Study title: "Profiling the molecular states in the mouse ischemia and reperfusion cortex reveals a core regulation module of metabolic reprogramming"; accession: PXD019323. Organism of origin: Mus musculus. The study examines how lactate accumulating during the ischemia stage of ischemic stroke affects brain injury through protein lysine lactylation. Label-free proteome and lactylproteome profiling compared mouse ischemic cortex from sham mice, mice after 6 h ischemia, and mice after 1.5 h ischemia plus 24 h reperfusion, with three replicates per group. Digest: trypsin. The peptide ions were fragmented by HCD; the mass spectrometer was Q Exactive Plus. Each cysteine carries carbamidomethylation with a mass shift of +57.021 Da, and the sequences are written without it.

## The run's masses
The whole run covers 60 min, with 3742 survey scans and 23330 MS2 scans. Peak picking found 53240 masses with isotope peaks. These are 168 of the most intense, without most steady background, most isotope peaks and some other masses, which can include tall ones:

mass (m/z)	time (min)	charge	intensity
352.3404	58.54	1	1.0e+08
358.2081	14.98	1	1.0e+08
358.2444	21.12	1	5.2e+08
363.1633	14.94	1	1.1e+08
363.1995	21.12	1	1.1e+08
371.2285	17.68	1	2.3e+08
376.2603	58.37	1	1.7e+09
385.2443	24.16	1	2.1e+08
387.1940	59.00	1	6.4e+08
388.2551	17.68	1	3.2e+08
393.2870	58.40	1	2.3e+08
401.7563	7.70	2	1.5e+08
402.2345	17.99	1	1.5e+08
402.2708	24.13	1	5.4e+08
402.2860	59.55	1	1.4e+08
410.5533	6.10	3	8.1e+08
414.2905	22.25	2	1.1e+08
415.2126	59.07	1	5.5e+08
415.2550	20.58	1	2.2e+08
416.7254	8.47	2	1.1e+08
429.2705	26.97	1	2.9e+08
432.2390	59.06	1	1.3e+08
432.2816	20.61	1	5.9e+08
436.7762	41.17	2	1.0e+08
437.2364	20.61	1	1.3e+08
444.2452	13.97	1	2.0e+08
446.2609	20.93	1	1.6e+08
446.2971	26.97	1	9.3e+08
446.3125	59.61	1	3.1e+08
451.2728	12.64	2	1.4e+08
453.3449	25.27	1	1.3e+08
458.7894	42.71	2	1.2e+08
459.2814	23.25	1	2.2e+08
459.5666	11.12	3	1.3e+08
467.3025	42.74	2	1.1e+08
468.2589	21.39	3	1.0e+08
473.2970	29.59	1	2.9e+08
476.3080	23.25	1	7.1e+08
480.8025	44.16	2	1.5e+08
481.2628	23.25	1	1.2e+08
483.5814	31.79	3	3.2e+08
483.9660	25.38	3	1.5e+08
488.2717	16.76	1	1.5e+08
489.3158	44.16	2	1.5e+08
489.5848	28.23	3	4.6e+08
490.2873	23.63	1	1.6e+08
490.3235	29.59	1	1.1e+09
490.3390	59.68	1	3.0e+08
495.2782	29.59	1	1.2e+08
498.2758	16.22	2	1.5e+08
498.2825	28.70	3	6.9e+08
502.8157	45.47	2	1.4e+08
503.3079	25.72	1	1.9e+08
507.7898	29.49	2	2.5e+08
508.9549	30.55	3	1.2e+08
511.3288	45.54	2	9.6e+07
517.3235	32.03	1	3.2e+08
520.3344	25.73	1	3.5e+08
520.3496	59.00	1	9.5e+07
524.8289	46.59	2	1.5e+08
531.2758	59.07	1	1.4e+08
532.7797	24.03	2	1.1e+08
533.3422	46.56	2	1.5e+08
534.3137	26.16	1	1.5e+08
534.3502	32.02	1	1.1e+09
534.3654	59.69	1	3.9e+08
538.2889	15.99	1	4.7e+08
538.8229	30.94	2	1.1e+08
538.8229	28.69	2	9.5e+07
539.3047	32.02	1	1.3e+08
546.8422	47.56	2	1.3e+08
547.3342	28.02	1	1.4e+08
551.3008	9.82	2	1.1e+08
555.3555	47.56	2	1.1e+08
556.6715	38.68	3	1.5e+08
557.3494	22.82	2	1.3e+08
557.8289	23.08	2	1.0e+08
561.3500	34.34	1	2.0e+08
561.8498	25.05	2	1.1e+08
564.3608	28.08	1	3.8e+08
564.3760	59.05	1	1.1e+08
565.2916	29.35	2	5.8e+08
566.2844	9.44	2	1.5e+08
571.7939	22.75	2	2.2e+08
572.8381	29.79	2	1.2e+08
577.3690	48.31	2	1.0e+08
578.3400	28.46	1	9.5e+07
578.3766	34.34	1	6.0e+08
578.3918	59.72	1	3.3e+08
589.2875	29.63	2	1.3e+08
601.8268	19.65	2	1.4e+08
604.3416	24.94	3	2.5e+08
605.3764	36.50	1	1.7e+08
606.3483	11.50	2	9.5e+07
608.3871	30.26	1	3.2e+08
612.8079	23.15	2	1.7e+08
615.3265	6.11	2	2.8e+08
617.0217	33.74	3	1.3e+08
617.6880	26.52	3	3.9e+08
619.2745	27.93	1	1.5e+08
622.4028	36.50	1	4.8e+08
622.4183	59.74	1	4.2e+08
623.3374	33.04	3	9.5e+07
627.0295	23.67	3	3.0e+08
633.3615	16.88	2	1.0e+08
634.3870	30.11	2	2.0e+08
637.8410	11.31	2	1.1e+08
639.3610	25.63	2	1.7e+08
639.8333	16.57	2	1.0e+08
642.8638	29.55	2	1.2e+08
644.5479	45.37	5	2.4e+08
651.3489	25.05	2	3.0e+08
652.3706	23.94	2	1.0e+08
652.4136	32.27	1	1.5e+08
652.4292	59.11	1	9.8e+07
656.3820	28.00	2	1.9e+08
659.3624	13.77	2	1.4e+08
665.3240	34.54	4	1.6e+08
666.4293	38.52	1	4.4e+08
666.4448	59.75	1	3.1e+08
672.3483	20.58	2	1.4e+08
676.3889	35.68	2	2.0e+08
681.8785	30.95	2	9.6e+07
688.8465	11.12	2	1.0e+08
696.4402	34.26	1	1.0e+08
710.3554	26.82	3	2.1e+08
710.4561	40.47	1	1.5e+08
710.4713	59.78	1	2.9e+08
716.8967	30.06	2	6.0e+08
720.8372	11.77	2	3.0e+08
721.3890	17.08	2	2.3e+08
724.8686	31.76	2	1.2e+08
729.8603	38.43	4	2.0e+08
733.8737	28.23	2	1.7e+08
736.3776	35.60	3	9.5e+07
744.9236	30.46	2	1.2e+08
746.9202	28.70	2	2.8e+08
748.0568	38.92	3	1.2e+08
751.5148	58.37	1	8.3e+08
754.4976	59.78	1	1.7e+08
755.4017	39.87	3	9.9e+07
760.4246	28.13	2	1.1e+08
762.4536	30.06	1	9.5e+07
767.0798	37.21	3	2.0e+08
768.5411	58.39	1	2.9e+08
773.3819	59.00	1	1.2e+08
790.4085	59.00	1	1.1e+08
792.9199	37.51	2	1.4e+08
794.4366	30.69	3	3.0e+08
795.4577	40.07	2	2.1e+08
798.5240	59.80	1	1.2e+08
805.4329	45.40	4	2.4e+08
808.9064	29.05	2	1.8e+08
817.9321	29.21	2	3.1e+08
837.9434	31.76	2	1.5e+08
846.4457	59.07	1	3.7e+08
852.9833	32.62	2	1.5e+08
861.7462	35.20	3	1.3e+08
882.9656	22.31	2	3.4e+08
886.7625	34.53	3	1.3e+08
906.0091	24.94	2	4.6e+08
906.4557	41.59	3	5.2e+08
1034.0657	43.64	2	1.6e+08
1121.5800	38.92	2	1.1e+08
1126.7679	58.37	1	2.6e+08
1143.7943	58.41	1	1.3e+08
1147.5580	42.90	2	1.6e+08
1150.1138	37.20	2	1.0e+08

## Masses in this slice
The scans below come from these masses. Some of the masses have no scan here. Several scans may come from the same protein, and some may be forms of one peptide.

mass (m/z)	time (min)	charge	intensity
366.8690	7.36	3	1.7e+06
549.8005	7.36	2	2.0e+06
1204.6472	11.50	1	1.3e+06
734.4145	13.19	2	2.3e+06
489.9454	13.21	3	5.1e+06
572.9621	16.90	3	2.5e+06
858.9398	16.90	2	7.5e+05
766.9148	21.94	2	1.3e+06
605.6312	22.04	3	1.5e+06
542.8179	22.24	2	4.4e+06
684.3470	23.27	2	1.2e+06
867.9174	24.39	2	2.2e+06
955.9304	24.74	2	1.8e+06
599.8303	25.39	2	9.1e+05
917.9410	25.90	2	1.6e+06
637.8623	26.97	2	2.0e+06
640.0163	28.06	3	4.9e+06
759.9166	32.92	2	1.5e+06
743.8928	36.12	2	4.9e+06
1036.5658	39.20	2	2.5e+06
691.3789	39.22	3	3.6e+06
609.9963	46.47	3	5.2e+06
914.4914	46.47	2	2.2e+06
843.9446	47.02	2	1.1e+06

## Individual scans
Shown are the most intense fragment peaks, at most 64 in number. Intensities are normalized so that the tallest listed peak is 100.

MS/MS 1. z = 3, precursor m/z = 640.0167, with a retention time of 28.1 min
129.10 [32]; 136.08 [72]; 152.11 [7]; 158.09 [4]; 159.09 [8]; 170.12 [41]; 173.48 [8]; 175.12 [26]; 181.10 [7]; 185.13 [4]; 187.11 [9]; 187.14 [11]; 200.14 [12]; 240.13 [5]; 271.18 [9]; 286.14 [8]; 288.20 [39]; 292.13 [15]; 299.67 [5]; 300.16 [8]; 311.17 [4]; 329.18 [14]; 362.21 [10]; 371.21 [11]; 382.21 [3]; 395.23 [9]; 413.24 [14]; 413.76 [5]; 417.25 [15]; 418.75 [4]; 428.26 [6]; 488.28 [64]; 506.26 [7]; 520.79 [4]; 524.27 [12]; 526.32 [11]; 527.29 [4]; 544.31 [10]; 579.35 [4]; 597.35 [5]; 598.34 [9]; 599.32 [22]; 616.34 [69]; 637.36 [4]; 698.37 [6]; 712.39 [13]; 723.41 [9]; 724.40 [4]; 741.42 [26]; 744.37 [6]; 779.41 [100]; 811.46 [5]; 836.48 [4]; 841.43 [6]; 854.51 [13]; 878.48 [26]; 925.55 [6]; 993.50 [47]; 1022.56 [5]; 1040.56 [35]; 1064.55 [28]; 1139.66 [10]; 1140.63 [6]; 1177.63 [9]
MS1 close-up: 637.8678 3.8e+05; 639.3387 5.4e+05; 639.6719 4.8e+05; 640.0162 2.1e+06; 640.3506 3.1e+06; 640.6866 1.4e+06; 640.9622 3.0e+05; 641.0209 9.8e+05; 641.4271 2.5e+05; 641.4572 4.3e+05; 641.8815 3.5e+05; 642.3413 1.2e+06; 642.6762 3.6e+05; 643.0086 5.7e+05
Peptide candidates: {"AKEPTK[+86.0368]LADVYQAELR": "probable"}
Assignments: immonium Y 136.08 | y1-NH3 158.09 | y1 175.12 | int. LA 185.13 | b2 200.14 | y2-NH3 271.18 | int. ADV 286.14 | y2 288.20 | int. YQ 292.13 | y5-H2O++ 299.67 | int. LAD 300.16 | b3-H2O 311.17 | b3 329.18 | b6-H2O++ 362.21 | b6++ 371.21 | int. PTK[+86.0368]-H2O 395.23 | int. PTK[+86.0368] 413.24 | y3 417.25 | b7-H2O++ 418.75 | y4 488.28 | b9++ 520.79 | b5 527.29 | y5-H2O 598.34 | y5-NH3 599.32 | y5 616.34 | int. PTK[+86.0368]LAD 712.39 | b6-H2O 723.41 | b6 741.42 | y6 779.41 | b7-H2O 836.48 | y7 878.48 | y8 993.50 | b9-H2O 1022.56 | b9 1040.56 | y9 1064.55 | y10 1177.63

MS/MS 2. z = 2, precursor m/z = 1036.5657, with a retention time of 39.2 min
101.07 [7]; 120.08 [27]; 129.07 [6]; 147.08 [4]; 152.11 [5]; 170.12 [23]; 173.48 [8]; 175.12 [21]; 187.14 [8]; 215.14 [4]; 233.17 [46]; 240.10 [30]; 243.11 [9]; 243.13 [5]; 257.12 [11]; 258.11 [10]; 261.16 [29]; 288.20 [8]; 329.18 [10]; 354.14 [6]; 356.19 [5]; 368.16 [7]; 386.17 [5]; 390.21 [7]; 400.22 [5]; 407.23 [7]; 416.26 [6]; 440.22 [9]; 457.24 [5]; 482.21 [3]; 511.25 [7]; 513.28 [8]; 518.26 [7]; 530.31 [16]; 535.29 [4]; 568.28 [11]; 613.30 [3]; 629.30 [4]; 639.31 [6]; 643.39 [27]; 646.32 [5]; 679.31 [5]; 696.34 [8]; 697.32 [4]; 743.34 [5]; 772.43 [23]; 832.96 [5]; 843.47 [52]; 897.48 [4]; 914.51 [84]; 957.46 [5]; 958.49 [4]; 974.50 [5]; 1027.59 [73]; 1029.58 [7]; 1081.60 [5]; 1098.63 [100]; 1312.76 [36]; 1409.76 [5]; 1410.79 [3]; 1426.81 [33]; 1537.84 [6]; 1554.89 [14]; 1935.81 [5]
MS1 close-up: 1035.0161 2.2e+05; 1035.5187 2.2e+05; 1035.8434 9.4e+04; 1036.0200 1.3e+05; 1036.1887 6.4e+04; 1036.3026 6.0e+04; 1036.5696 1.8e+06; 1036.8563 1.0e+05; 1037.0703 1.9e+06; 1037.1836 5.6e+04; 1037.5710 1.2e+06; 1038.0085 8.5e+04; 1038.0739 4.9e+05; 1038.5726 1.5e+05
Peptide candidates: {"FLEQQNK[+86.0368]ALAAELNQLR": "probable"}
Assignments: immonium Q 101.07 | immonium F 120.08 | y1 175.12 | int. LE-CO 215.14 | a2 233.17 | int. QN 243.11 | int. LE 243.13 | int. QQ 257.12 | b2 261.16 | y2 288.20 | int. NK[+86.0368] 329.18 | int. LNQ 356.19 | int. EQQ-H2O 368.16 | int. EQQ 386.17 | b3 390.21 | int. NK[+86.0368]A 400.22 | y3 416.26 | int. QNK[+86.0368] 457.24 | y4-NH3 513.28 | b4 518.26 | y4 530.31 | b5-NH3 629.30 | y5 643.39 | b5 646.32 | b6-NH3 743.34 | y6 772.43 | y14-H2O++ 832.96 | y7 843.47 | y8-NH3 897.48 | y8 914.51 | b7 974.50 | y9 1027.59 | y10-NH3 1081.60 | y10 1098.63 | y11 1312.76 | y12 1426.81 | y13-NH3 1537.84

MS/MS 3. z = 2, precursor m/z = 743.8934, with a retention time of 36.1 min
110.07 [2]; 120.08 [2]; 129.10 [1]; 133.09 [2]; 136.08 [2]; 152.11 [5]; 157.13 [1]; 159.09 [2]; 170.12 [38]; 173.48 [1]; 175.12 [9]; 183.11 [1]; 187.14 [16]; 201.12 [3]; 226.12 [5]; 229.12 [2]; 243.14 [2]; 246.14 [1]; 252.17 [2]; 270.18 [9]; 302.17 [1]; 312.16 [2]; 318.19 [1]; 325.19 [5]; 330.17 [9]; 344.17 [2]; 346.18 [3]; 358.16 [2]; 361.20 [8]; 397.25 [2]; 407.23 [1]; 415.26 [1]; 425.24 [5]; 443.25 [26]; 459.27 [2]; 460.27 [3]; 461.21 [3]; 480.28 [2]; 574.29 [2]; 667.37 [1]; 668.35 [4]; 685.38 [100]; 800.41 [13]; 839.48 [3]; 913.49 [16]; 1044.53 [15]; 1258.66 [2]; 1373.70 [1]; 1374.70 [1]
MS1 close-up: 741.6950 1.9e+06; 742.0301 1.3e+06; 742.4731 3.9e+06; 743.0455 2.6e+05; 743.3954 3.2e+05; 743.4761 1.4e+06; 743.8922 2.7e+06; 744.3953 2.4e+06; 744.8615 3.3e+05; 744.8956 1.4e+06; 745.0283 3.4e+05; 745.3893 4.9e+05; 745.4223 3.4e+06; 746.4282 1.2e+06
Peptide candidates: {"LDK[+86.0368]MLDPQVWR": "probable"}
Assignments: immonium W 159.09 | y1 175.12 | a2 201.12 | int. PQ 226.12 | b2 229.12 | int. DK[+86.0368]-CO 302.17 | int. K[+86.0368]M-CO 318.19 | int. PQV 325.19 | int. DK[+86.0368] 330.17 | y2-NH3 344.17 | int. K[+86.0368]M 346.18 | y2 361.20 | a3 415.26 | b3-H2O 425.24 | b3 443.25 | int. K[+86.0368]ML 459.27 | y3 460.27 | int. DK[+86.0368]M 461.21 | b4 574.29 | y5-NH3 668.35 | y5 685.38 | y6 800.41 | y7 913.49 | y8 1044.53 | y9 1258.66 | y10 1373.70 | y10 13C 1374.70

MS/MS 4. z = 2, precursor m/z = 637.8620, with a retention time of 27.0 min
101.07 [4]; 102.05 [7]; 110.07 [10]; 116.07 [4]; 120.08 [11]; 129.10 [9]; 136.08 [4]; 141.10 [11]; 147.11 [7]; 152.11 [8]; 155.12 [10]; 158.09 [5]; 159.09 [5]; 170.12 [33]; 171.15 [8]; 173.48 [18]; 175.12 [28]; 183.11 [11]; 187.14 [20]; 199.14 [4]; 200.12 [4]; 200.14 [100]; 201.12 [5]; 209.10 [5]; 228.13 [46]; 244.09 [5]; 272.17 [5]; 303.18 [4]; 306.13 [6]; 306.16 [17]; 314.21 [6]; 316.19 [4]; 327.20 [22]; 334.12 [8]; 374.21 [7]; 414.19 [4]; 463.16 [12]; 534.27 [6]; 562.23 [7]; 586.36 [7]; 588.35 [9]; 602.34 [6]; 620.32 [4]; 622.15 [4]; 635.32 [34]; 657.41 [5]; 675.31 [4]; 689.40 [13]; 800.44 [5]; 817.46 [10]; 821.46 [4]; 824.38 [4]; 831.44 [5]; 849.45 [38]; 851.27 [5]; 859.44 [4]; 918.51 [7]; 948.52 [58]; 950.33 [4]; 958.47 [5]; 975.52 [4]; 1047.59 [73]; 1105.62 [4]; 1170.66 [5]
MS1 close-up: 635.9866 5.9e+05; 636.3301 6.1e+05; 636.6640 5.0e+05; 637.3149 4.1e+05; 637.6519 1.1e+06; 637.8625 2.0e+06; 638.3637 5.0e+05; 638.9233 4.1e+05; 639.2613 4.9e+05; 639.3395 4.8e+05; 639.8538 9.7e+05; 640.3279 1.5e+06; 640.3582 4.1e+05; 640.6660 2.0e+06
Peptide candidates: {"NIVVK[+86.0368]TVEMR": "probable"}
Assignments: immonium E 102.05 | y1-NH3 158.09 | int. VV-CO 171.15 | y1 175.12 | int. TV-H2O 183.11 | int. VV 199.14 | a2 200.14 | int. TV 201.12 | b2 228.13 | y2 306.16 | int. VK[+86.0368] 314.21 | int. K[+86.0368]T 316.19 | b3 327.20 | y4 534.27 | y5 635.32 | y6-H2O 831.44 | y6 849.45 | y7 948.52 | y8 1047.59

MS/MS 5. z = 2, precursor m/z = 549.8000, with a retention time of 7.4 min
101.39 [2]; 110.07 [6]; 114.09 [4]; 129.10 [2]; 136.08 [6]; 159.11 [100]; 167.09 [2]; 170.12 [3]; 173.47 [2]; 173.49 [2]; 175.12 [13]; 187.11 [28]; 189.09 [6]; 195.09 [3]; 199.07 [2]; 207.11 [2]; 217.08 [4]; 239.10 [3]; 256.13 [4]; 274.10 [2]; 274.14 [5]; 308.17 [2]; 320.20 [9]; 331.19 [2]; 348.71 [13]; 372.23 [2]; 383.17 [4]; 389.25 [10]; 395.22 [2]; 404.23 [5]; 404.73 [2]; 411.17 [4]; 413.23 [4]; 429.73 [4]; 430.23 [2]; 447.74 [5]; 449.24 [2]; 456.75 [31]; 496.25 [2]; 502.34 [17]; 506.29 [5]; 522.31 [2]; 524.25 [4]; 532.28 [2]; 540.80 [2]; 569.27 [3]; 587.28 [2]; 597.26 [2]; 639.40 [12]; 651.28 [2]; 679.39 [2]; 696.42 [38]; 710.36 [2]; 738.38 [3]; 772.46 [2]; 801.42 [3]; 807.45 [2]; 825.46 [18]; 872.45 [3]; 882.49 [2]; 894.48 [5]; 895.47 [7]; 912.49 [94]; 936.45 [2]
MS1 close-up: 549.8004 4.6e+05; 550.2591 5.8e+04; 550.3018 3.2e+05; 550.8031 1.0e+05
Peptide candidates: {"SVSEGHLK[+86.0368]R": "probable"}
Assignments: immonium H 110.07 | a2 159.11 | int. GH-CO 167.09 | y1 175.12 | b2 187.11 | int. SE-CO 189.09 | int. GH 195.09 | int. SE-H2O 199.07 | int. SE 217.08 | b3-H2O 256.13 | int. SEG 274.10 | b3 274.14 | int. GHL 308.17 | y4++ 320.20 | y5++ 348.71 | y2-NH3 372.23 | y2 389.25 | y6-H2O++ 404.23 | int. SEGH 411.17 | y6++ 413.23 | y7-H2O++ 447.74 | y7++ 456.75 | y3 502.34 | y8++ 506.29 | int. GHLK[+86.0368] 522.31 | parent-H2O++ 540.80 | a6 569.27 | b6 597.26 | y4 639.40 | y5-NH3 679.39 | y5 696.42 | y6-H2O 807.45 | y6 825.46 | y7-H2O 894.48 | y7-NH3 895.47 | y7 912.49

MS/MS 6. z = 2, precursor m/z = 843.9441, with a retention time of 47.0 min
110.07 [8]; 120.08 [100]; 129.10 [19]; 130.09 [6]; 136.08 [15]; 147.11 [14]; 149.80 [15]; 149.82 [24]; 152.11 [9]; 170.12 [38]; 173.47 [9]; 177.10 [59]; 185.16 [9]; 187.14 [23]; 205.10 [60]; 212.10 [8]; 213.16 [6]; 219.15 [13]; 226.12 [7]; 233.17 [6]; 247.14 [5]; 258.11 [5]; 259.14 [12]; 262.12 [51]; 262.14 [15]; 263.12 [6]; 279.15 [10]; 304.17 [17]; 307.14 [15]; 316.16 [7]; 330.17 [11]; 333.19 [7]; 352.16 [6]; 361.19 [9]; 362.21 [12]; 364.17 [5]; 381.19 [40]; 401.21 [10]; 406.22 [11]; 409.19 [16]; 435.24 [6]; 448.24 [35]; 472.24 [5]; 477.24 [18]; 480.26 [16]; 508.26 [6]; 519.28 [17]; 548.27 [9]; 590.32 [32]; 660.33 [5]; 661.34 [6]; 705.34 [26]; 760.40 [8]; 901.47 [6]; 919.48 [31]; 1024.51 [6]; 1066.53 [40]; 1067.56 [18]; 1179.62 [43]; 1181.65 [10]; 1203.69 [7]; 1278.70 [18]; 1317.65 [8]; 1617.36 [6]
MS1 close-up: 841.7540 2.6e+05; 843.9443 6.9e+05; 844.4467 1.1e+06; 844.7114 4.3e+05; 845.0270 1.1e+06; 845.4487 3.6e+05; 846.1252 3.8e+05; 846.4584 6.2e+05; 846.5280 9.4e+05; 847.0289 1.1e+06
Peptide candidates: {"GFGFVLFK[+86.0368]DAASVDK": "probable"}
Assignments: immonium F 120.08 | y1-H2O 129.10 | y1-NH3 130.09 | y1 147.11 | a2 177.10 | int. VL-CO 185.16 | b2 205.10 | int. VL 213.16 | int. FV-CO 219.15 | int. FV 247.14 | int. DAA 258.11 | b3 262.12 | y2 262.14 | int. GFV 304.17 | int. K[+86.0368]D 330.17 | int. FGF 352.16 | int. FK[+86.0368] 362.21 | a4 381.19 | int. K[+86.0368]DA 401.21 | b4 409.19 | y4 448.24 | int. K[+86.0368]DAA 472.24 | a5 480.26 | b5 508.26 | y5 519.28 | int. FK[+86.0368]DA 548.27 | y6 590.32 | y7 705.34 | y8-H2O 901.47 | y8 919.48 | y9 1066.53 | y10 1179.62 | y11 1278.70

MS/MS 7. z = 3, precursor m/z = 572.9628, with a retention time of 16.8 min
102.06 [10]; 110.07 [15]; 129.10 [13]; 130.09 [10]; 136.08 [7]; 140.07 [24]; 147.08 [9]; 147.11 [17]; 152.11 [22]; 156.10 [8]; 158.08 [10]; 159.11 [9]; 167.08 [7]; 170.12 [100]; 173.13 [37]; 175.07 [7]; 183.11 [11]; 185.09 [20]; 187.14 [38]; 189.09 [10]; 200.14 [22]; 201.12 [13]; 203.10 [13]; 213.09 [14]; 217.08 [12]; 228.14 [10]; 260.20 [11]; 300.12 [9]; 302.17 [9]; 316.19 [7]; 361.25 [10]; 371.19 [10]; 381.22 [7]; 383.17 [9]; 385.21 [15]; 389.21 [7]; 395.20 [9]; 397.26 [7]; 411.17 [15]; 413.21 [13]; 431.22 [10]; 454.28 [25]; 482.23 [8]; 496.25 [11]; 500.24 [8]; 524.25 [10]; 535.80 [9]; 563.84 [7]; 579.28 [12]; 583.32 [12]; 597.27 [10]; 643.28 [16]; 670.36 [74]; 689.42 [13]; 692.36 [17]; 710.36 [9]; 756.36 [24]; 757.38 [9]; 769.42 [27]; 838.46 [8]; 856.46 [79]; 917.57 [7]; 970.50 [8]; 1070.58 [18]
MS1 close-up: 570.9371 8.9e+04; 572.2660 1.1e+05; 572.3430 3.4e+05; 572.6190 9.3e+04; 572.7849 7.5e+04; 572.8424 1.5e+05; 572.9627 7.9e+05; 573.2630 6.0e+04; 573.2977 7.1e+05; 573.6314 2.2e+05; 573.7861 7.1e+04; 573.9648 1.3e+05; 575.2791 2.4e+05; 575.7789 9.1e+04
Peptide candidates: {"ETSLDTK[+86.0368]SVSEGHLK": "probable"}
Assignments: a1 102.06 | immonium H 110.07 | y1-H2O 129.10 | y1-NH3 130.09 | y1 147.11 | a2 203.10 | b2-H2O 213.09 | y2 260.20 | b3-H2O 300.12 | int. TSL 302.17 | y7++ 385.21 | y3 397.26 | int. SEGH 411.17 | b4-H2O 413.21 | b4 431.22 | y4 454.28 | y9++ 535.80 | y5 583.32 | y6 670.36 | y7 769.42 | y8-H2O 838.46 | y8 856.46 | y9 1070.58

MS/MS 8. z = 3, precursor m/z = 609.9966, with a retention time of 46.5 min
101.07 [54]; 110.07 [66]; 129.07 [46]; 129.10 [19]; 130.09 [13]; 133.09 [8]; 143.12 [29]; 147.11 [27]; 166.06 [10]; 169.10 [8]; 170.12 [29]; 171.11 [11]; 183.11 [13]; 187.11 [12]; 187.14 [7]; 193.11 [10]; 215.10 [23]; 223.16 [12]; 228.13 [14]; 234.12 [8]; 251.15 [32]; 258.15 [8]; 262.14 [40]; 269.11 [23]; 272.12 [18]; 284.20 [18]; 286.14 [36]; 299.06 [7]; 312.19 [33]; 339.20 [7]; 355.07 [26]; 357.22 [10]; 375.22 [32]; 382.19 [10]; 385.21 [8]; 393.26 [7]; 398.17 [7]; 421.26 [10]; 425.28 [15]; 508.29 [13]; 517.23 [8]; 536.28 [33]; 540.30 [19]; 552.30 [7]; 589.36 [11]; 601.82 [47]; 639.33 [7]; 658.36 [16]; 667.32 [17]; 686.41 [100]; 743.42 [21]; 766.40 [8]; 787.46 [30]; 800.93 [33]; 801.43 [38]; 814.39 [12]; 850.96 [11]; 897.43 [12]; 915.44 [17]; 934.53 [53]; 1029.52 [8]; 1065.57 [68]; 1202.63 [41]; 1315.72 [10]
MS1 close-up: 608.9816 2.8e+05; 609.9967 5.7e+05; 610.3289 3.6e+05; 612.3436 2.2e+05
Peptide candidates: {"GAVDGILHMFTPK[+86.0368]LDK": "probable"}
Assignments: a2 101.07 | immonium H 110.07 | b2 129.07 | y1-H2O 129.10 | y1-NH3 130.09 | int. AV-CO 143.12 | y1 147.11 | int. AV 171.11 | int. VD-CO 187.11 | int. VD 215.10 | int. LH-CO 223.16 | b3 228.13 | int. LH 251.15 | y2 262.14 | int. HM 269.11 | int. VDG 272.12 | int. GIL 284.20 | int. AVD 286.14 | int. PK[+86.0368] 312.19 | y3-H2O 357.22 | y3 375.22 | int. LHM 382.19 | int. VDGI 385.21 | int. GILH 421.26 | int. PK[+86.0368]L 425.28 | int. HMFT 517.23 | int. PK[+86.0368]LD 540.30 | y4 589.36 | y9++ 601.82 | y10++ 658.36 | y5 686.41 | y12++ 743.42 | y6 787.46 | y13++ 800.93 | y13++ 13C 801.43 | y7 934.53 | y8 1065.57 | y9 1202.63

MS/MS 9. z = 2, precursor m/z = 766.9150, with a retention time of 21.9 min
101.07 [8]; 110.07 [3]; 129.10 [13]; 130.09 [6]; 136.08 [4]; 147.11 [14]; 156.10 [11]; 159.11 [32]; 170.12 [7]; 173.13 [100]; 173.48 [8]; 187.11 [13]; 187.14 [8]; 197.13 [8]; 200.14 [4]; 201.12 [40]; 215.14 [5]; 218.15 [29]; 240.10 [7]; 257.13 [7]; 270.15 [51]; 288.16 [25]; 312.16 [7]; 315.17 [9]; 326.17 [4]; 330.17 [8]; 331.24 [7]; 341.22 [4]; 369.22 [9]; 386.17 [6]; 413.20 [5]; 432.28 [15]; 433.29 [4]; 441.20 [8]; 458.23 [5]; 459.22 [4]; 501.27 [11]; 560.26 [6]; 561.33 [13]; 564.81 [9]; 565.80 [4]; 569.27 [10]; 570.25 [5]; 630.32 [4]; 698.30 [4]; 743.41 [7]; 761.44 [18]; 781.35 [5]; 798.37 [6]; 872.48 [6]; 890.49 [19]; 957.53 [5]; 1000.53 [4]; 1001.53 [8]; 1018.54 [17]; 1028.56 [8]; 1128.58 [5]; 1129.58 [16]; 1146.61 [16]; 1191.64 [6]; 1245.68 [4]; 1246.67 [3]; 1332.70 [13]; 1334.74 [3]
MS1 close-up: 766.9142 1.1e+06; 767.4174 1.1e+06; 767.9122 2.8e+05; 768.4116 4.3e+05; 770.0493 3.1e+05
Peptide candidates: {"SISVQQEK[+72.0211]ETIAK": "probable"}
Assignments: immonium Q 101.07 | y1-H2O 129.10 | y1-NH3 130.09 | y1 147.11 | int. SV-CO 159.11 | a2 173.13 | int. SV 187.11 | int. TI-CO 187.14 | int. TI-H2O 197.13 | y2-H2O 200.14 | b2 201.12 | int. TI 215.14 | y2 218.15 | int. QQ 257.13 | b3-H2O 270.15 | b3 288.16 | int. EK[+72.0211]-H2O 312.16 | int. SVQ 315.17 | int. EK[+72.0211] 330.17 | y3 331.24 | b4-H2O 369.22 | int. QQE 386.17 | y4 432.28 | int. QEK[+72.0211] 458.23 | y5 561.33 | y9-H2O++ 564.81 | y6 761.44 | y7-H2O 872.48 | y7 890.49 | y8-H2O 1000.53 | y8-NH3 1001.53 | y8 1018.54 | y9-NH3 1129.58 | y9 1146.61 | y10 1245.68 | y11 1332.70

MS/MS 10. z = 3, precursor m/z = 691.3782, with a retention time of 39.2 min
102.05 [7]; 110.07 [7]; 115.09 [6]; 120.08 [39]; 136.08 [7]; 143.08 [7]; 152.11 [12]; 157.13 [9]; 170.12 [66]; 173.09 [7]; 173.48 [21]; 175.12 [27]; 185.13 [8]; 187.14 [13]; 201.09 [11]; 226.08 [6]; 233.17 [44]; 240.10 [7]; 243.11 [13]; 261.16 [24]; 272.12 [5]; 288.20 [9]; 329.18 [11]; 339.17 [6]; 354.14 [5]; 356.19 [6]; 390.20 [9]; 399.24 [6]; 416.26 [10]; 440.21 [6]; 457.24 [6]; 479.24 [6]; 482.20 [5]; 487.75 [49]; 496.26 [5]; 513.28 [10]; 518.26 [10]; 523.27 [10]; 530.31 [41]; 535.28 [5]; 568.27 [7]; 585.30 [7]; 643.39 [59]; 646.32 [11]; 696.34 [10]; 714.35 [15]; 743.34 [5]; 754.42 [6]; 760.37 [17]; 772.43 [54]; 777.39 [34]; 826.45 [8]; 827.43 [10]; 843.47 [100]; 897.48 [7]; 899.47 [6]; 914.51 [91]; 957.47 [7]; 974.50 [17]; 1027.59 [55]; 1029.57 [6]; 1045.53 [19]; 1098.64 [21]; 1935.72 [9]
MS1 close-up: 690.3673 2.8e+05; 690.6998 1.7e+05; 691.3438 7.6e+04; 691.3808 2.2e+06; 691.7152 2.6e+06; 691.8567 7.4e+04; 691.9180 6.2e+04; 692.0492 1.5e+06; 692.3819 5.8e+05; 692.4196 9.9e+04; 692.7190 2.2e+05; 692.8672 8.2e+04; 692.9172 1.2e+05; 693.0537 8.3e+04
The same neutral mass as scan 2, in a different charge state and at about the same time. The peaks in common include that scan's y3, y4, y5, y6, y7, y8, y9 and y10.
Peptide candidates: {"FLEQQNK[+86.0368]ALAAELNQLR": "probable"}
Assignments: immonium E 102.05 | int. AA-CO 115.09 | immonium F 120.08 | int. AA 143.08 | int. AL-CO 157.13 | int. AE-CO 173.09 | y1 175.12 | int. AL 185.13 | int. AE 201.09 | a2 233.17 | int. QN 243.11 | b2 261.16 | int. AAE 272.12 | y2 288.20 | int. NK[+86.0368] 329.18 | int. LNQ 356.19 | b3 390.20 | y3 416.26 | b7-NH3++ 479.24 | b7++ 487.75 | y4-NH3 513.28 | b4 518.26 | b8++ 523.27 | y4 530.31 | int. QQNK[+86.0368] 585.30 | y5 643.39 | b5 646.32 | b6-NH3 743.34 | y6-H2O 754.42 | b6 760.37 | y6 772.43 | y7 843.47 | y8-NH3 897.48 | y8 914.51 | b7-NH3 957.47 | b7 974.50 | y9 1027.59 | b8 1045.53 | y10 1098.64

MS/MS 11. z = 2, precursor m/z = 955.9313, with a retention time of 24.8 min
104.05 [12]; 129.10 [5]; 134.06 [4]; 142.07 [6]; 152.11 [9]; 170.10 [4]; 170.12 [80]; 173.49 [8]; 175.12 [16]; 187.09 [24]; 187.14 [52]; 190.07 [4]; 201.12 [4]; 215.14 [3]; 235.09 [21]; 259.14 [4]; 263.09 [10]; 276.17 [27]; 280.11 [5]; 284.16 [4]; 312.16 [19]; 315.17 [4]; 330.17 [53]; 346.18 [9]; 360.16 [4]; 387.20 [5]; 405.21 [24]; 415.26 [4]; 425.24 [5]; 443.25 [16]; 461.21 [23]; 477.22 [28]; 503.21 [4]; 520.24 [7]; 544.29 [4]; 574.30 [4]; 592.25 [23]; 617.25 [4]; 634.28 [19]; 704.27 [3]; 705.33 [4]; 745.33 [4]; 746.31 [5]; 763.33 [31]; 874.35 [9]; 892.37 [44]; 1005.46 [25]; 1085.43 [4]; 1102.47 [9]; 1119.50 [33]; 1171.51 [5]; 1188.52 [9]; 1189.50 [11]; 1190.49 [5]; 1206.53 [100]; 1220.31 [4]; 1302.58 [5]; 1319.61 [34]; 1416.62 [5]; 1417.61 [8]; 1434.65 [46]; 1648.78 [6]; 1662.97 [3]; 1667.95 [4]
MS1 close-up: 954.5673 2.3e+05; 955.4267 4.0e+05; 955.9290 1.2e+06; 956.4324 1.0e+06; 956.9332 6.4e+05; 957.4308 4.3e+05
Peptide candidates: {"MMK[+86.0368]DISNLEENDETR": "probable"}
Assignments: immonium M 104.05 | y1 175.12 | int. IS 201.12 | a2 235.09 | y2-NH3 259.14 | b2 263.09 | y2 276.17 | int. ISN 315.17 | int. K[+86.0368]D 330.17 | int. MK[+86.0368] 346.18 | y3-H2O 387.20 | y3 405.21 | int. K[+86.0368]DI 443.25 | int. MK[+86.0368]D 461.21 | b3 477.22 | y4-NH3 503.21 | y4 520.24 | int. MK[+86.0368]DI 574.30 | b4 592.25 | y5-NH3 617.25 | y5 634.28 | b5 705.33 | y6-NH3 746.31 | y6 763.33 | y7-H2O 874.35 | y7 892.37 | y8 1005.46 | y9-NH3 1102.47 | y9 1119.50 | y10-H2O 1188.52 | y10-NH3 1189.50 | y10 1206.53 | y11-NH3 1302.58 | y11 1319.61 | y12-H2O 1416.62 | y12-NH3 1417.61 | y12 1434.65 | y13 1648.78

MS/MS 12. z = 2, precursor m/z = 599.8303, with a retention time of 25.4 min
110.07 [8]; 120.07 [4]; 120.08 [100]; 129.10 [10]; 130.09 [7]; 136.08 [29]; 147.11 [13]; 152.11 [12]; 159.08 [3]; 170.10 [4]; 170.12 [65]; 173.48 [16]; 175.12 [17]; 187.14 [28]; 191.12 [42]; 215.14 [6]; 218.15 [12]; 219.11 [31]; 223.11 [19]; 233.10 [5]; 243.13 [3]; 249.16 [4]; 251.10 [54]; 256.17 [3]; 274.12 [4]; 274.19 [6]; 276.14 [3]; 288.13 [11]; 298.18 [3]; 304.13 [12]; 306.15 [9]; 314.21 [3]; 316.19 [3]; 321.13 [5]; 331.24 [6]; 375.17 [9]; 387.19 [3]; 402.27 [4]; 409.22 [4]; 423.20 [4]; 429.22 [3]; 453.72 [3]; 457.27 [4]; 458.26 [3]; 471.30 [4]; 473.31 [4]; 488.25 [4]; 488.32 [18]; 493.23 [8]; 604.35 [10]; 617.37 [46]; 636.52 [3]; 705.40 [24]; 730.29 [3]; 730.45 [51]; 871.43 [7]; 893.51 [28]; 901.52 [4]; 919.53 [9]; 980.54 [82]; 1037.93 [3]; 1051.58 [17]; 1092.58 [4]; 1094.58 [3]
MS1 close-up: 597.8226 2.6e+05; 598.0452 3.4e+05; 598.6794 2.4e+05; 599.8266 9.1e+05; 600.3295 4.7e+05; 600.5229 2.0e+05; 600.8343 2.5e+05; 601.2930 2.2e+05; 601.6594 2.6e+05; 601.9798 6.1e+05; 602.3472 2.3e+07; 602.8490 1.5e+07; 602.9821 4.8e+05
Peptide candidates: {"FASYIEK[+86.0368]VR": "probable"}
Assignments: immonium F 120.08 | immonium Y 136.08 | int. AS 159.08 | y1 175.12 | a2 191.12 | int. IE-CO 215.14 | b2 219.11 | int. SY-CO 223.11 | int. IE 243.13 | int. SY 251.10 | y2 274.19 | b3-H2O 288.13 | b3 306.15 | int. K[+86.0368]V 314.21 | int. IEK[+86.0368] 457.27 | y3 488.32 | int. SYIE 493.23 | y4 617.37 | y5 730.45 | y6 893.51 | y7 980.54 | y8 1051.58

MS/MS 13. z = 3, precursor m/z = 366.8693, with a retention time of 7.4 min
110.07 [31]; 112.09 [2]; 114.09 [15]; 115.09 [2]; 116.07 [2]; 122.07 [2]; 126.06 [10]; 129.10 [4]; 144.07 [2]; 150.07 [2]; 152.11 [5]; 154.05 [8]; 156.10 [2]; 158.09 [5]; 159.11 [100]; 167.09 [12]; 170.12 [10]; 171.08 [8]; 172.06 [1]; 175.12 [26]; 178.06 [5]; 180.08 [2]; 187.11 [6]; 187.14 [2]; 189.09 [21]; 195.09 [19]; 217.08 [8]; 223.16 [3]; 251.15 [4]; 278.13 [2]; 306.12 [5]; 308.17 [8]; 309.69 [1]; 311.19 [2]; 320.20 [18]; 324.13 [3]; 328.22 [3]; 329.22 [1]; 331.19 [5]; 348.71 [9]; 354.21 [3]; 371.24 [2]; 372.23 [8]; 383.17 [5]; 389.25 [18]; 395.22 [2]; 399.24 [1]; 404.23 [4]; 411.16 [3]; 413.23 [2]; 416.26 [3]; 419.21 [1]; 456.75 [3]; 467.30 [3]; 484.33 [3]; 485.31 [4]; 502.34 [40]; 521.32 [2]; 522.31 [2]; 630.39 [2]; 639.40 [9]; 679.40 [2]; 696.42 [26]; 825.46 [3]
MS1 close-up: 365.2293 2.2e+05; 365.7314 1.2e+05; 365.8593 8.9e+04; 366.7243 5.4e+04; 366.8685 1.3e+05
Same neutral mass as scan 5, in a different charge state and at about the same time. The peaks in common include scan 5's y3, y4, y4++, y5, y5++, y6, y6++ and y7++.
Peptide candidates: {"SVSEGHLK[+86.0368]R": "probable"}
Assignments: immonium H 110.07 | immonium R-NH3 112.09 | y1-NH3 158.09 | a2 159.11 | int. GH-CO 167.09 | y1 175.12 | b2 187.11 | int. SE-CO 189.09 | int. GH 195.09 | int. SE 217.08 | int. HL-CO 223.16 | int. HL 251.15 | int. EGH-H2O 306.12 | int. GHL 308.17 | y4++ 320.20 | int. EGH 324.13 | int. LK[+86.0368] 328.22 | y5++ 348.71 | y2-H2O 371.24 | y2-NH3 372.23 | y2 389.25 | y6-H2O++ 404.23 | int. SEGH 411.16 | y6++ 413.23 | y7++ 456.75 | y3-H2O 484.33 | y3-NH3 485.31 | y3 502.34 | y4 639.40 | y5 696.42 | y6 825.46

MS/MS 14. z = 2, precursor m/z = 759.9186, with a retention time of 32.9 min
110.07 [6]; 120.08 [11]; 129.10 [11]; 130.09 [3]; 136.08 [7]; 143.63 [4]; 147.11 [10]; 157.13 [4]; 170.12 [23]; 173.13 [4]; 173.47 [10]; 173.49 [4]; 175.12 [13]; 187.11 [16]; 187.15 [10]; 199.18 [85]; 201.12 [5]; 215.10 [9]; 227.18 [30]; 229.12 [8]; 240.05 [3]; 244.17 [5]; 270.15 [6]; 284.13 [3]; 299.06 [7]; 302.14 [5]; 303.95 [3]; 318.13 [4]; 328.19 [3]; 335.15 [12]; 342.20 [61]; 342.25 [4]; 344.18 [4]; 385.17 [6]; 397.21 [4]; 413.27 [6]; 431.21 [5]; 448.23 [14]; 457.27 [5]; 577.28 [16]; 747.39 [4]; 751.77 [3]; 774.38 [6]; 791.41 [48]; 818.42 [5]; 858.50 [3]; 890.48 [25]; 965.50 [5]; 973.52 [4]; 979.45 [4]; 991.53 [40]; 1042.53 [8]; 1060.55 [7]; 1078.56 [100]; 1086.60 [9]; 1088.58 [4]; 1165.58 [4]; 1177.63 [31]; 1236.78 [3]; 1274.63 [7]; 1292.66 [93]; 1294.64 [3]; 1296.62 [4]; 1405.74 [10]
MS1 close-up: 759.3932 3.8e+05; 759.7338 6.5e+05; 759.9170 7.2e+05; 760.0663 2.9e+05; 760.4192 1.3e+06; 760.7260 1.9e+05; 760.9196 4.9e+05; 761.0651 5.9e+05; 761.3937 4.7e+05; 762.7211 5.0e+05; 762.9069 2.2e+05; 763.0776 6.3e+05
Peptide candidates: {"IIDVSTVK[+86.0368]ELCR": "probable"}
Assignments: int. TV-CO 173.13 | y1 175.12 | int. VS 187.11 | a2 199.18 | int. TV 201.12 | int. DV 215.10 | b2 227.18 | int. ID 229.12 | int. DVS-H2O 284.13 | int. DVS 302.14 | y2-NH3 318.13 | int. IDV 328.19 | y2 335.15 | b3 342.20 | y3-NH3 431.21 | y3 448.23 | int. K[+86.0368]EL 457.27 | y4 577.28 | y5-NH3 774.38 | y5 791.41 | y6 890.48 | y7-H2O 973.52 | y7 991.53 | y8-H2O 1060.55 | y8 1078.56 | y9 1177.63 | y10 1292.66 | y11 1405.74

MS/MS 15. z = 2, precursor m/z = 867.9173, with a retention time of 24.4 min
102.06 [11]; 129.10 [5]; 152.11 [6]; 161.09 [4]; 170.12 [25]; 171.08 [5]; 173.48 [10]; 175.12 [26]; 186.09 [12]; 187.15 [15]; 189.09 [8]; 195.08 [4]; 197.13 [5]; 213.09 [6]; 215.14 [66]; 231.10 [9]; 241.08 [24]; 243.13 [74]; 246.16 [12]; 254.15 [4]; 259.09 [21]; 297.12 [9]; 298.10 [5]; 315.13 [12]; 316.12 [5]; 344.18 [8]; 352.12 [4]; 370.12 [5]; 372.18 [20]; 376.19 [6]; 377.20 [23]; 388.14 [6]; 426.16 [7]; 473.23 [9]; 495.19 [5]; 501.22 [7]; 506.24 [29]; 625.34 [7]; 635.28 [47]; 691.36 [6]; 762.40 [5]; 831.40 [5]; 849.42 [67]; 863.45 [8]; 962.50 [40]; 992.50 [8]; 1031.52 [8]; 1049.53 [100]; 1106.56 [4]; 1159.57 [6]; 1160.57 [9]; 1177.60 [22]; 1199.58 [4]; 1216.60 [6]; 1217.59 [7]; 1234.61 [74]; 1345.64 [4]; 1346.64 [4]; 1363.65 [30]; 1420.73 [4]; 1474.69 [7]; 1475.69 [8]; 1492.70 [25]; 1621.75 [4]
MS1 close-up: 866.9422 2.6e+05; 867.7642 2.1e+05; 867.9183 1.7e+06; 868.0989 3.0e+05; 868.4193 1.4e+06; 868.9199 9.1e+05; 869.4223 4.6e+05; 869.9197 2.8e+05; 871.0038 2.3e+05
Peptide candidates: {"LEEEGQSLK[+86.0368]EEMAR": "probable"}
Assignments: immonium E 102.06 | y1 175.12 | int. GQ 186.09 | a2 215.14 | int. EE-CO 231.10 | int. EE-H2O 241.08 | b2 243.13 | y2 246.16 | int. EE 259.09 | int. EGQ-H2O 297.12 | int. EEG-H2O 298.10 | int. EGQ 315.13 | int. EEG 316.12 | a3 344.18 | int. EEE-H2O 370.12 | b3 372.18 | y3 377.20 | int. EEE 388.14 | a4 473.23 | b4 501.22 | y4 506.24 | y5 635.28 | y6-H2O 831.40 | y6 849.42 | y7 962.50 | y8-H2O 1031.52 | y8 1049.53 | y9-NH3 1160.57 | y9 1177.60 | y10-H2O 1216.60 | y10-NH3 1217.59 | y10 1234.61 | y11-H2O 1345.64 | y11-H2O 13C 1346.64 | y11 1363.65 | y12-H2O 1474.69 | y12-H2O 13C 1475.69 | y12 1492.70 | y13 1621.75

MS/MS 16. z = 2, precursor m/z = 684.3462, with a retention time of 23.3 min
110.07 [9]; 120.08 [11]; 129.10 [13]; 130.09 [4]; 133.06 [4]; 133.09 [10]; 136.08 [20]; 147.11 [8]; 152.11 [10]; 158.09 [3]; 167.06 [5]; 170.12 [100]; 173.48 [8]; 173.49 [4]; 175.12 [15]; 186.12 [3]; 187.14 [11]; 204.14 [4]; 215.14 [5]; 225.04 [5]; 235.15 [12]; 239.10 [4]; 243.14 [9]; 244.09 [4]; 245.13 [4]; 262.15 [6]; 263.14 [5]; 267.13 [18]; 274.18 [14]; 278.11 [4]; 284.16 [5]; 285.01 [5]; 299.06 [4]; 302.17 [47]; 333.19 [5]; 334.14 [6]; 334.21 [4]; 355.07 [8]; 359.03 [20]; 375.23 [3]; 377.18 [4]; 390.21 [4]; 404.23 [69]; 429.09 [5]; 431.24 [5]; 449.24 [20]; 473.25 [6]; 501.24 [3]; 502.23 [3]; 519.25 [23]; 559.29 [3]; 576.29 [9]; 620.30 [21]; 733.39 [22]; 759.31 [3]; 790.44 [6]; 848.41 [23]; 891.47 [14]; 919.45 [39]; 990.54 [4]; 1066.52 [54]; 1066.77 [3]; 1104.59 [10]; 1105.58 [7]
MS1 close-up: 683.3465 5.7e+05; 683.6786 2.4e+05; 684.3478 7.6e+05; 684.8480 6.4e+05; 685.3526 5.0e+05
Peptide candidates: {"SK[+86.0368]FADLTDAASR": "probable"}
Assignments: immonium F 120.08 | y1-NH3 158.09 | y1 175.12 | int. LT-CO 187.14 | int. LT 215.14 | y2-NH3 245.13 | a2 274.18 | b2-H2O 284.16 | b2 302.17 | y3 333.19 | int. FAD 334.14 | y4 404.23 | b3 449.24 | y5-H2O 501.24 | y5 519.25 | y6 620.30 | y7 733.39 | y8 848.41 | y9 919.45 | y10 1066.52

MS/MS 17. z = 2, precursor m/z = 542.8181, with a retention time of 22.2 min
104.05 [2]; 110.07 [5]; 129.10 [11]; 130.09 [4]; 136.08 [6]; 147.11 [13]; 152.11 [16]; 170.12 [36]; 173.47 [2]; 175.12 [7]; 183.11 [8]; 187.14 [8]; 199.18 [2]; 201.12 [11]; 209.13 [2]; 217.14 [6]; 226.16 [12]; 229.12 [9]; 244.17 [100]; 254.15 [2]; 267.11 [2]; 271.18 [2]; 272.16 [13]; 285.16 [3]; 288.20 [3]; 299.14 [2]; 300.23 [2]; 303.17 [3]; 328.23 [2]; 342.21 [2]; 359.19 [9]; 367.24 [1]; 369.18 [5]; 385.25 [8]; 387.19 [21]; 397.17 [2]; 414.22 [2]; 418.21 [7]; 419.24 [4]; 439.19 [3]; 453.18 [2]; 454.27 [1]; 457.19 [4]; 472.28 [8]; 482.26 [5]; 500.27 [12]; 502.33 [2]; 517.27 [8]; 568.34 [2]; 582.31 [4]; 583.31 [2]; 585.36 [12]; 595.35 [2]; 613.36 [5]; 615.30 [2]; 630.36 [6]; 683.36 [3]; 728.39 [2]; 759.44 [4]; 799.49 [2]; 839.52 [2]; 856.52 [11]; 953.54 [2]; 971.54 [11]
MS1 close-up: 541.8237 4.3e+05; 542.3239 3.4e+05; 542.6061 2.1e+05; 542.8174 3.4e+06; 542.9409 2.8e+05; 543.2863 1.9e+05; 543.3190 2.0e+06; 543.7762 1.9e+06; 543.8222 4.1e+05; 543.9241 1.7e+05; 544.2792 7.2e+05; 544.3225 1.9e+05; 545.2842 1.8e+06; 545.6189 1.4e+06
Peptide candidates: {"LDGK[+86.0368]LIDPK": "probable"}
Assignments: y1-H2O 129.10 | y1-NH3 130.09 | y1 147.11 | a2 201.12 | y2-H2O 226.16 | b2 229.12 | y2 244.17 | int. GK[+86.0368] 272.16 | int. K[+86.0368]L-CO 300.23 | int. K[+86.0368]L 328.23 | int. LID 342.21 | y3 359.19 | int. GK[+86.0368]L 385.25 | int. DGK[+86.0368] 387.19 | y4-H2O 454.27 | y4 472.28 | b4-H2O 482.26 | b4 500.27 | y5-NH3 568.34 | y5 585.36 | b5-H2O 595.35 | b5 613.36 | y6 799.49 | y7 856.52 | y8-H2O 953.54 | y8 971.54

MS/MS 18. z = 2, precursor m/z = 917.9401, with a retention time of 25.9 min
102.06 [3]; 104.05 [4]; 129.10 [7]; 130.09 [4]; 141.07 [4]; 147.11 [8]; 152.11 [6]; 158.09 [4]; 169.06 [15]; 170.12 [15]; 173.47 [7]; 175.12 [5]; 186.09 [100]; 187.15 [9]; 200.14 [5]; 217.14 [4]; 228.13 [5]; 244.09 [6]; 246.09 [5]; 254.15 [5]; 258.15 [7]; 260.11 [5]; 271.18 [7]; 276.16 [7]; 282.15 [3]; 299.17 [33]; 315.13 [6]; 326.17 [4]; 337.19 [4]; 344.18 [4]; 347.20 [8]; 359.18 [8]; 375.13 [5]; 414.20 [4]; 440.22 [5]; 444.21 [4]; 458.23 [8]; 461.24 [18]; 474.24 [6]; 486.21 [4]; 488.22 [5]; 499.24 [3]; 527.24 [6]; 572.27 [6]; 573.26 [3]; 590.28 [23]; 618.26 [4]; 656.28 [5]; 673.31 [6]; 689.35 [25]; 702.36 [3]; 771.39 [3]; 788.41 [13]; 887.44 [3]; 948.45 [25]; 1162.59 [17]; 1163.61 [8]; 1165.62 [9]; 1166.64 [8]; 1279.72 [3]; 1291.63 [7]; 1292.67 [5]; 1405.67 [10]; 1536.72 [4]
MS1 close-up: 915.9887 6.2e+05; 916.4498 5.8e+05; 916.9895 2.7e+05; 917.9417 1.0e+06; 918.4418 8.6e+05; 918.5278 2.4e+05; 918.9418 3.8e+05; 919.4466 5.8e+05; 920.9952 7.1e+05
Peptide candidates: {"ANIMNEK[+86.0368]CVVENAEK": "probable"}
Assignments: immonium E 102.06 | immonium M 104.05 | y1-H2O 129.10 | y1-NH3 130.09 | y1 147.11 | a2 158.09 | b2-NH3 169.06 | b2 186.09 | int. NI-CO 200.14 | int. NI 228.13 | int. NE 244.09 | int. MN 246.09 | y2-H2O 258.15 | int. CV 260.11 | a3 271.18 | y2 276.16 | b3-NH3 282.15 | b3 299.17 | int. ENA 315.13 | int. EK[+86.0368]-H2O 326.17 | int. EK[+86.0368] 344.18 | y3 347.20 | int. NIM 359.18 | int. MNE 375.13 | int. VENA 414.20 | b7++ 444.21 | y4 461.24 | int. K[+86.0368]CV 474.24 | int. IMNE 488.22 | b5-NH3 527.24 | y5-H2O 572.27 | y5-NH3 573.26 | y5 590.28 | b6-NH3 656.28 | b6 673.31 | y6 689.35 | y7-NH3 771.39 | y7 788.41 | b7 887.44 | y8 948.45 | y9 1162.59 | y10 1291.63 | y11 1405.67 | y12 1536.72

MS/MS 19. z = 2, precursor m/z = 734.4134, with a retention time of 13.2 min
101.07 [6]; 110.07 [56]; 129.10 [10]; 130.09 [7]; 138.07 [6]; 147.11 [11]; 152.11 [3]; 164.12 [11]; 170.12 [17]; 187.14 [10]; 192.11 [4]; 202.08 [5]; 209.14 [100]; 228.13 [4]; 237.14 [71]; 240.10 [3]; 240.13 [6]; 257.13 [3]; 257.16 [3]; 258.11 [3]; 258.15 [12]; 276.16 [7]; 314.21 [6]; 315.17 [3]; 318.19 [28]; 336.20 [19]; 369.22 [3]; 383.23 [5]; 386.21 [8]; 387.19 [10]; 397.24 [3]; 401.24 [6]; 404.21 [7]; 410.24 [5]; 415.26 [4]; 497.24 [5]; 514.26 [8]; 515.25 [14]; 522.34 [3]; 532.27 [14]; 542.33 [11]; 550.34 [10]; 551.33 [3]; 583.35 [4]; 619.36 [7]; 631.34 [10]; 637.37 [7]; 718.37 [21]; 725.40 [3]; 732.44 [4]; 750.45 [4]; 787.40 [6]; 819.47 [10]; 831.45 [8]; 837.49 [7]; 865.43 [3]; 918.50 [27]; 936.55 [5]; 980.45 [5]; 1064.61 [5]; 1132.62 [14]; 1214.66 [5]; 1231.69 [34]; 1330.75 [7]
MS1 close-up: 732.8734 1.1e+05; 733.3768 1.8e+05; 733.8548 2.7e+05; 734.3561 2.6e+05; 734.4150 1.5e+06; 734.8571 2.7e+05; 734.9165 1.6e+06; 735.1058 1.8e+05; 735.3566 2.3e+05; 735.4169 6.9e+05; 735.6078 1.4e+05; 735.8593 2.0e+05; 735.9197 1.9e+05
Peptide candidates: {"HVVK[+86.0368]SISVQQEK": "probable"}
Assignments: immonium Q 101.07 | immonium H 110.07 | y1-H2O 129.10 | y1-NH3 130.09 | y1 147.11 | a2 209.14 | int. VQ 228.13 | b2 237.14 | int. QE-H2O 240.10 | int. QQ 257.13 | int. QE 258.11 | y2-H2O 258.15 | y2 276.16 | int. VK[+86.0368] 314.21 | int. SVQ 315.17 | b3-H2O 318.19 | b3 336.20 | int. VK[+86.0368]S-H2O 383.23 | y3-H2O 386.21 | y3-NH3 387.19 | int. K[+86.0368]SI-H2O 397.24 | int. VK[+86.0368]S 401.24 | y3 404.21 | b7-H2O++ 410.24 | int. K[+86.0368]SI 415.26 | y4-H2O 514.26 | y4-NH3 515.25 | a4 522.34 | y4 532.27 | b4 550.34 | b5-H2O 619.36 | y5 631.34 | b5 637.37 | y6 718.37 | parent-H2O++ 725.40 | b6-H2O 732.44 | b6 750.45 | b7-H2O 819.47 | y7 831.45 | b7 837.49 | y8 918.50 | b8 936.55 | b9 1064.61 | y9 1132.62 | y10-NH3 1214.66 | y10 1231.69 | y11 1330.75

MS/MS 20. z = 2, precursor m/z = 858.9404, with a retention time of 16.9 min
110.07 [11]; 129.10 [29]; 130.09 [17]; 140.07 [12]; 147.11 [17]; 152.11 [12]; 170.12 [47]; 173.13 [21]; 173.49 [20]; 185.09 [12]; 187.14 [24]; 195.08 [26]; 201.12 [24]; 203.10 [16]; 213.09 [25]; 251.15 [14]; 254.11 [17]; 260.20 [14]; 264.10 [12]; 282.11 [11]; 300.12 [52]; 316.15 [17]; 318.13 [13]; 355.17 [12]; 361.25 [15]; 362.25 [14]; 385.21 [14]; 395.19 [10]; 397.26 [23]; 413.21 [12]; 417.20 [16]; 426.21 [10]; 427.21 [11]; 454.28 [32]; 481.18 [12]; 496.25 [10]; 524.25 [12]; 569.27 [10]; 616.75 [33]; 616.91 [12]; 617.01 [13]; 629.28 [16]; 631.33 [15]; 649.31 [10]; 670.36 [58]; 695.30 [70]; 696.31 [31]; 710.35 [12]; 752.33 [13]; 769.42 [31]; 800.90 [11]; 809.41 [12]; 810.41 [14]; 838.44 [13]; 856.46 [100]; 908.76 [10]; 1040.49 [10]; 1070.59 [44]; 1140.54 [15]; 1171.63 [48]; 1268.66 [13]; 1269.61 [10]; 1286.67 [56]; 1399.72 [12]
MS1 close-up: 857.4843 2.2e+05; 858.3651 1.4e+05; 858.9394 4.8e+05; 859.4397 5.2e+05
Same neutral mass as scan 7, in a different charge state and at about the same time. Recurring here: that scan's y2, y3, y4, y6, y7, y7++, y8 and y9.
Peptide candidates: {"ETSLDTK[+86.0368]SVSEGHLK": "probable"}
Assignments: immonium H 110.07 | y1-H2O 129.10 | y1-NH3 130.09 | y1 147.11 | int. SL-CO 173.13 | int. SL 201.12 | a2 203.10 | b2-H2O 213.09 | int. HL 251.15 | y2 260.20 | b3-H2O 300.12 | int. SLD 316.15 | b3 318.13 | y7++ 385.21 | y3 397.26 | b4-H2O 413.21 | int. TSLD 417.20 | y4 454.28 | b6-H2O 629.28 | y6 670.36 | y7 769.42 | y8-H2O 838.44 | y8 856.46 | y9 1070.59 | y10 1171.63 | y11-H2O 1268.66 | y11-NH3 1269.61 | y11 1286.67 | y12 1399.72

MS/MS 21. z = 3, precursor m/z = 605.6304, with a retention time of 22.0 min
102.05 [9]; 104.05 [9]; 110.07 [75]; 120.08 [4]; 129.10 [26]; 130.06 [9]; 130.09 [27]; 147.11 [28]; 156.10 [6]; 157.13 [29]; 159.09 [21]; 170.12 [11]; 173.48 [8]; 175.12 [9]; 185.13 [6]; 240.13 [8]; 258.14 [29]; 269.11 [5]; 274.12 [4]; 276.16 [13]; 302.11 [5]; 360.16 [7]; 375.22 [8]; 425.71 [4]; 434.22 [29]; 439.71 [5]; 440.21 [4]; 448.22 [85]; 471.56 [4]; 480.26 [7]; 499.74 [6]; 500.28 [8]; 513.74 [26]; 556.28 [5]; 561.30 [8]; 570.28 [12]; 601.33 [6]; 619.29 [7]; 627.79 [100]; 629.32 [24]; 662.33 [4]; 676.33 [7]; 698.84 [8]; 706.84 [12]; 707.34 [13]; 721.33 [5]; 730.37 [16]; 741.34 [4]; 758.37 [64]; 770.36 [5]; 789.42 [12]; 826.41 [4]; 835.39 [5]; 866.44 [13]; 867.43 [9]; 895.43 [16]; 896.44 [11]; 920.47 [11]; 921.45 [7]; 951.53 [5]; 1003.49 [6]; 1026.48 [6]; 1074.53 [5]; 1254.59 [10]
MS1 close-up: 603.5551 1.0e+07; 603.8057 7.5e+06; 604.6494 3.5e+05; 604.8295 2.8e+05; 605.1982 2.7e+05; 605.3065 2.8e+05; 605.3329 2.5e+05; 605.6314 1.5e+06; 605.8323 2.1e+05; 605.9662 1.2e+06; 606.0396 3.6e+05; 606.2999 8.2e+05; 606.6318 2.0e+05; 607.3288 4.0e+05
Peptide candidates: {"RK[+86.0368]EEEHMIDWVEK": "probable"}
Assignments: immonium E 102.05 | immonium M 104.05 | immonium H 110.07 | y1-H2O 129.10 | y1-NH3 130.09 | y1 147.11 | immonium W 159.09 | y2-H2O 258.14 | int. HM 269.11 | int. DW-CO 274.12 | y2 276.16 | int. DW 302.11 | int. MID 360.16 | y3 375.22 | b6-NH3++ 439.71 | b6++ 448.22 | b3 500.28 | b7++ 513.74 | y4 561.30 | b8++ 570.28 | a4 601.33 | b9-NH3++ 619.29 | b9++ 627.79 | b4 629.32 | y5 676.33 | a5 730.37 | b5-NH3 741.34 | b5 758.37 | b11++ 770.36 | y6 789.42 | a6 867.43 | b6 895.43 | y7 920.47 | b9 1254.59

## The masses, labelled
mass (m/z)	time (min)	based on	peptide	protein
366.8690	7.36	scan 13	SVSEGHLK[+86.0368]R	Gfap
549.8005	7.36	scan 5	SVSEGHLK[+86.0368]R	Gfap
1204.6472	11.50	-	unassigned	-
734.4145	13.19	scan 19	HVVK[+86.0368]SISVQQEK	Atp5pb
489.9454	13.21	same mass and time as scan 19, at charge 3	HVVK[+86.0368]SISVQQEK	Atp5pb
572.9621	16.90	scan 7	ETSLDTK[+86.0368]SVSEGHLK	Gfap
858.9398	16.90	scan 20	ETSLDTK[+86.0368]SVSEGHLK	Gfap
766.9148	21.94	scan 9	SISVQQEK[+72.0211]ETIAK	Atp5pb
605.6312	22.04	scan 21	RK[+86.0368]EEEHMIDWVEK	Atp5pb
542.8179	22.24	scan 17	LDGK[+86.0368]LIDPK	Hnrnpdl
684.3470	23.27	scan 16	SK[+86.0368]FADLTDAASR	Gfap
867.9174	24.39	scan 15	LEEEGQSLK[+86.0368]EEMAR	Gfap
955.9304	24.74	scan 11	MMK[+86.0368]DISNLEENDETR	Slc6a17
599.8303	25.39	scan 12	FASYIEK[+86.0368]VR	Gfap
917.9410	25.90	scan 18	ANIMNEK[+86.0368]CVVENAEK	Slc6a17
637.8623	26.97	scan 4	NIVVK[+86.0368]TVEMR	Gfap
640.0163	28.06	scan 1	AKEPTK[+86.0368]LADVYQAELR	Gfap
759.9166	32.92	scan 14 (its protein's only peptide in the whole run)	IIDVSTVK[+86.0368]ELCR	Rexo2 (rests on one peptide)
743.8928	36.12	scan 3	LDK[+86.0368]MLDPQVWR	Slc6a17
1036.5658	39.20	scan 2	FLEQQNK[+86.0368]ALAAELNQLR	Gfap
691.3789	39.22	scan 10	FLEQQNK[+86.0368]ALAAELNQLR	Gfap
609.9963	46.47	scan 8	GAVDGILHMFTPK[+86.0368]LDK	Slc6a17
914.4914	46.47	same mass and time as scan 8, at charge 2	GAVDGILHMFTPK[+86.0368]LDK	Slc6a17
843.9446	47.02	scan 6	GFGFVLFK[+86.0368]DAASVDK	Hnrnpdl

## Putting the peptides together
- Scans 1, 2, 4, 5, 7, 10, 12, 13, 15, 16 and 20: 8 peptides of Glial fibrillary acidic protein (Gfap, P03995). These scans cover residues 77-118, 256-267, 328-341 and 388-413 of its 430 residues.
- Scans 3, 8, 11 and 18: 4 peptides of Sodium-dependent neutral amino acid transporter SLC6A17 (Slc6a17, Q8BJI1). These scans cover residues 276-299, 359-373 and 660-674 of its 727 residues.
- Scans 6 and 17: 2 peptides of Heterogeneous nuclear ribonucleoprotein D-like (Hnrnpdl, Q9Z130). These scans cover residues 71-85 and 94-102 of its 301 residues.
- Scans 9, 19 and 21: 3 peptides of ATP synthase peripheral stalk subunit b, mitochondrial (Atp5pb, Q9CQQ7). These scans cover residues 209-238 of its 256 residues.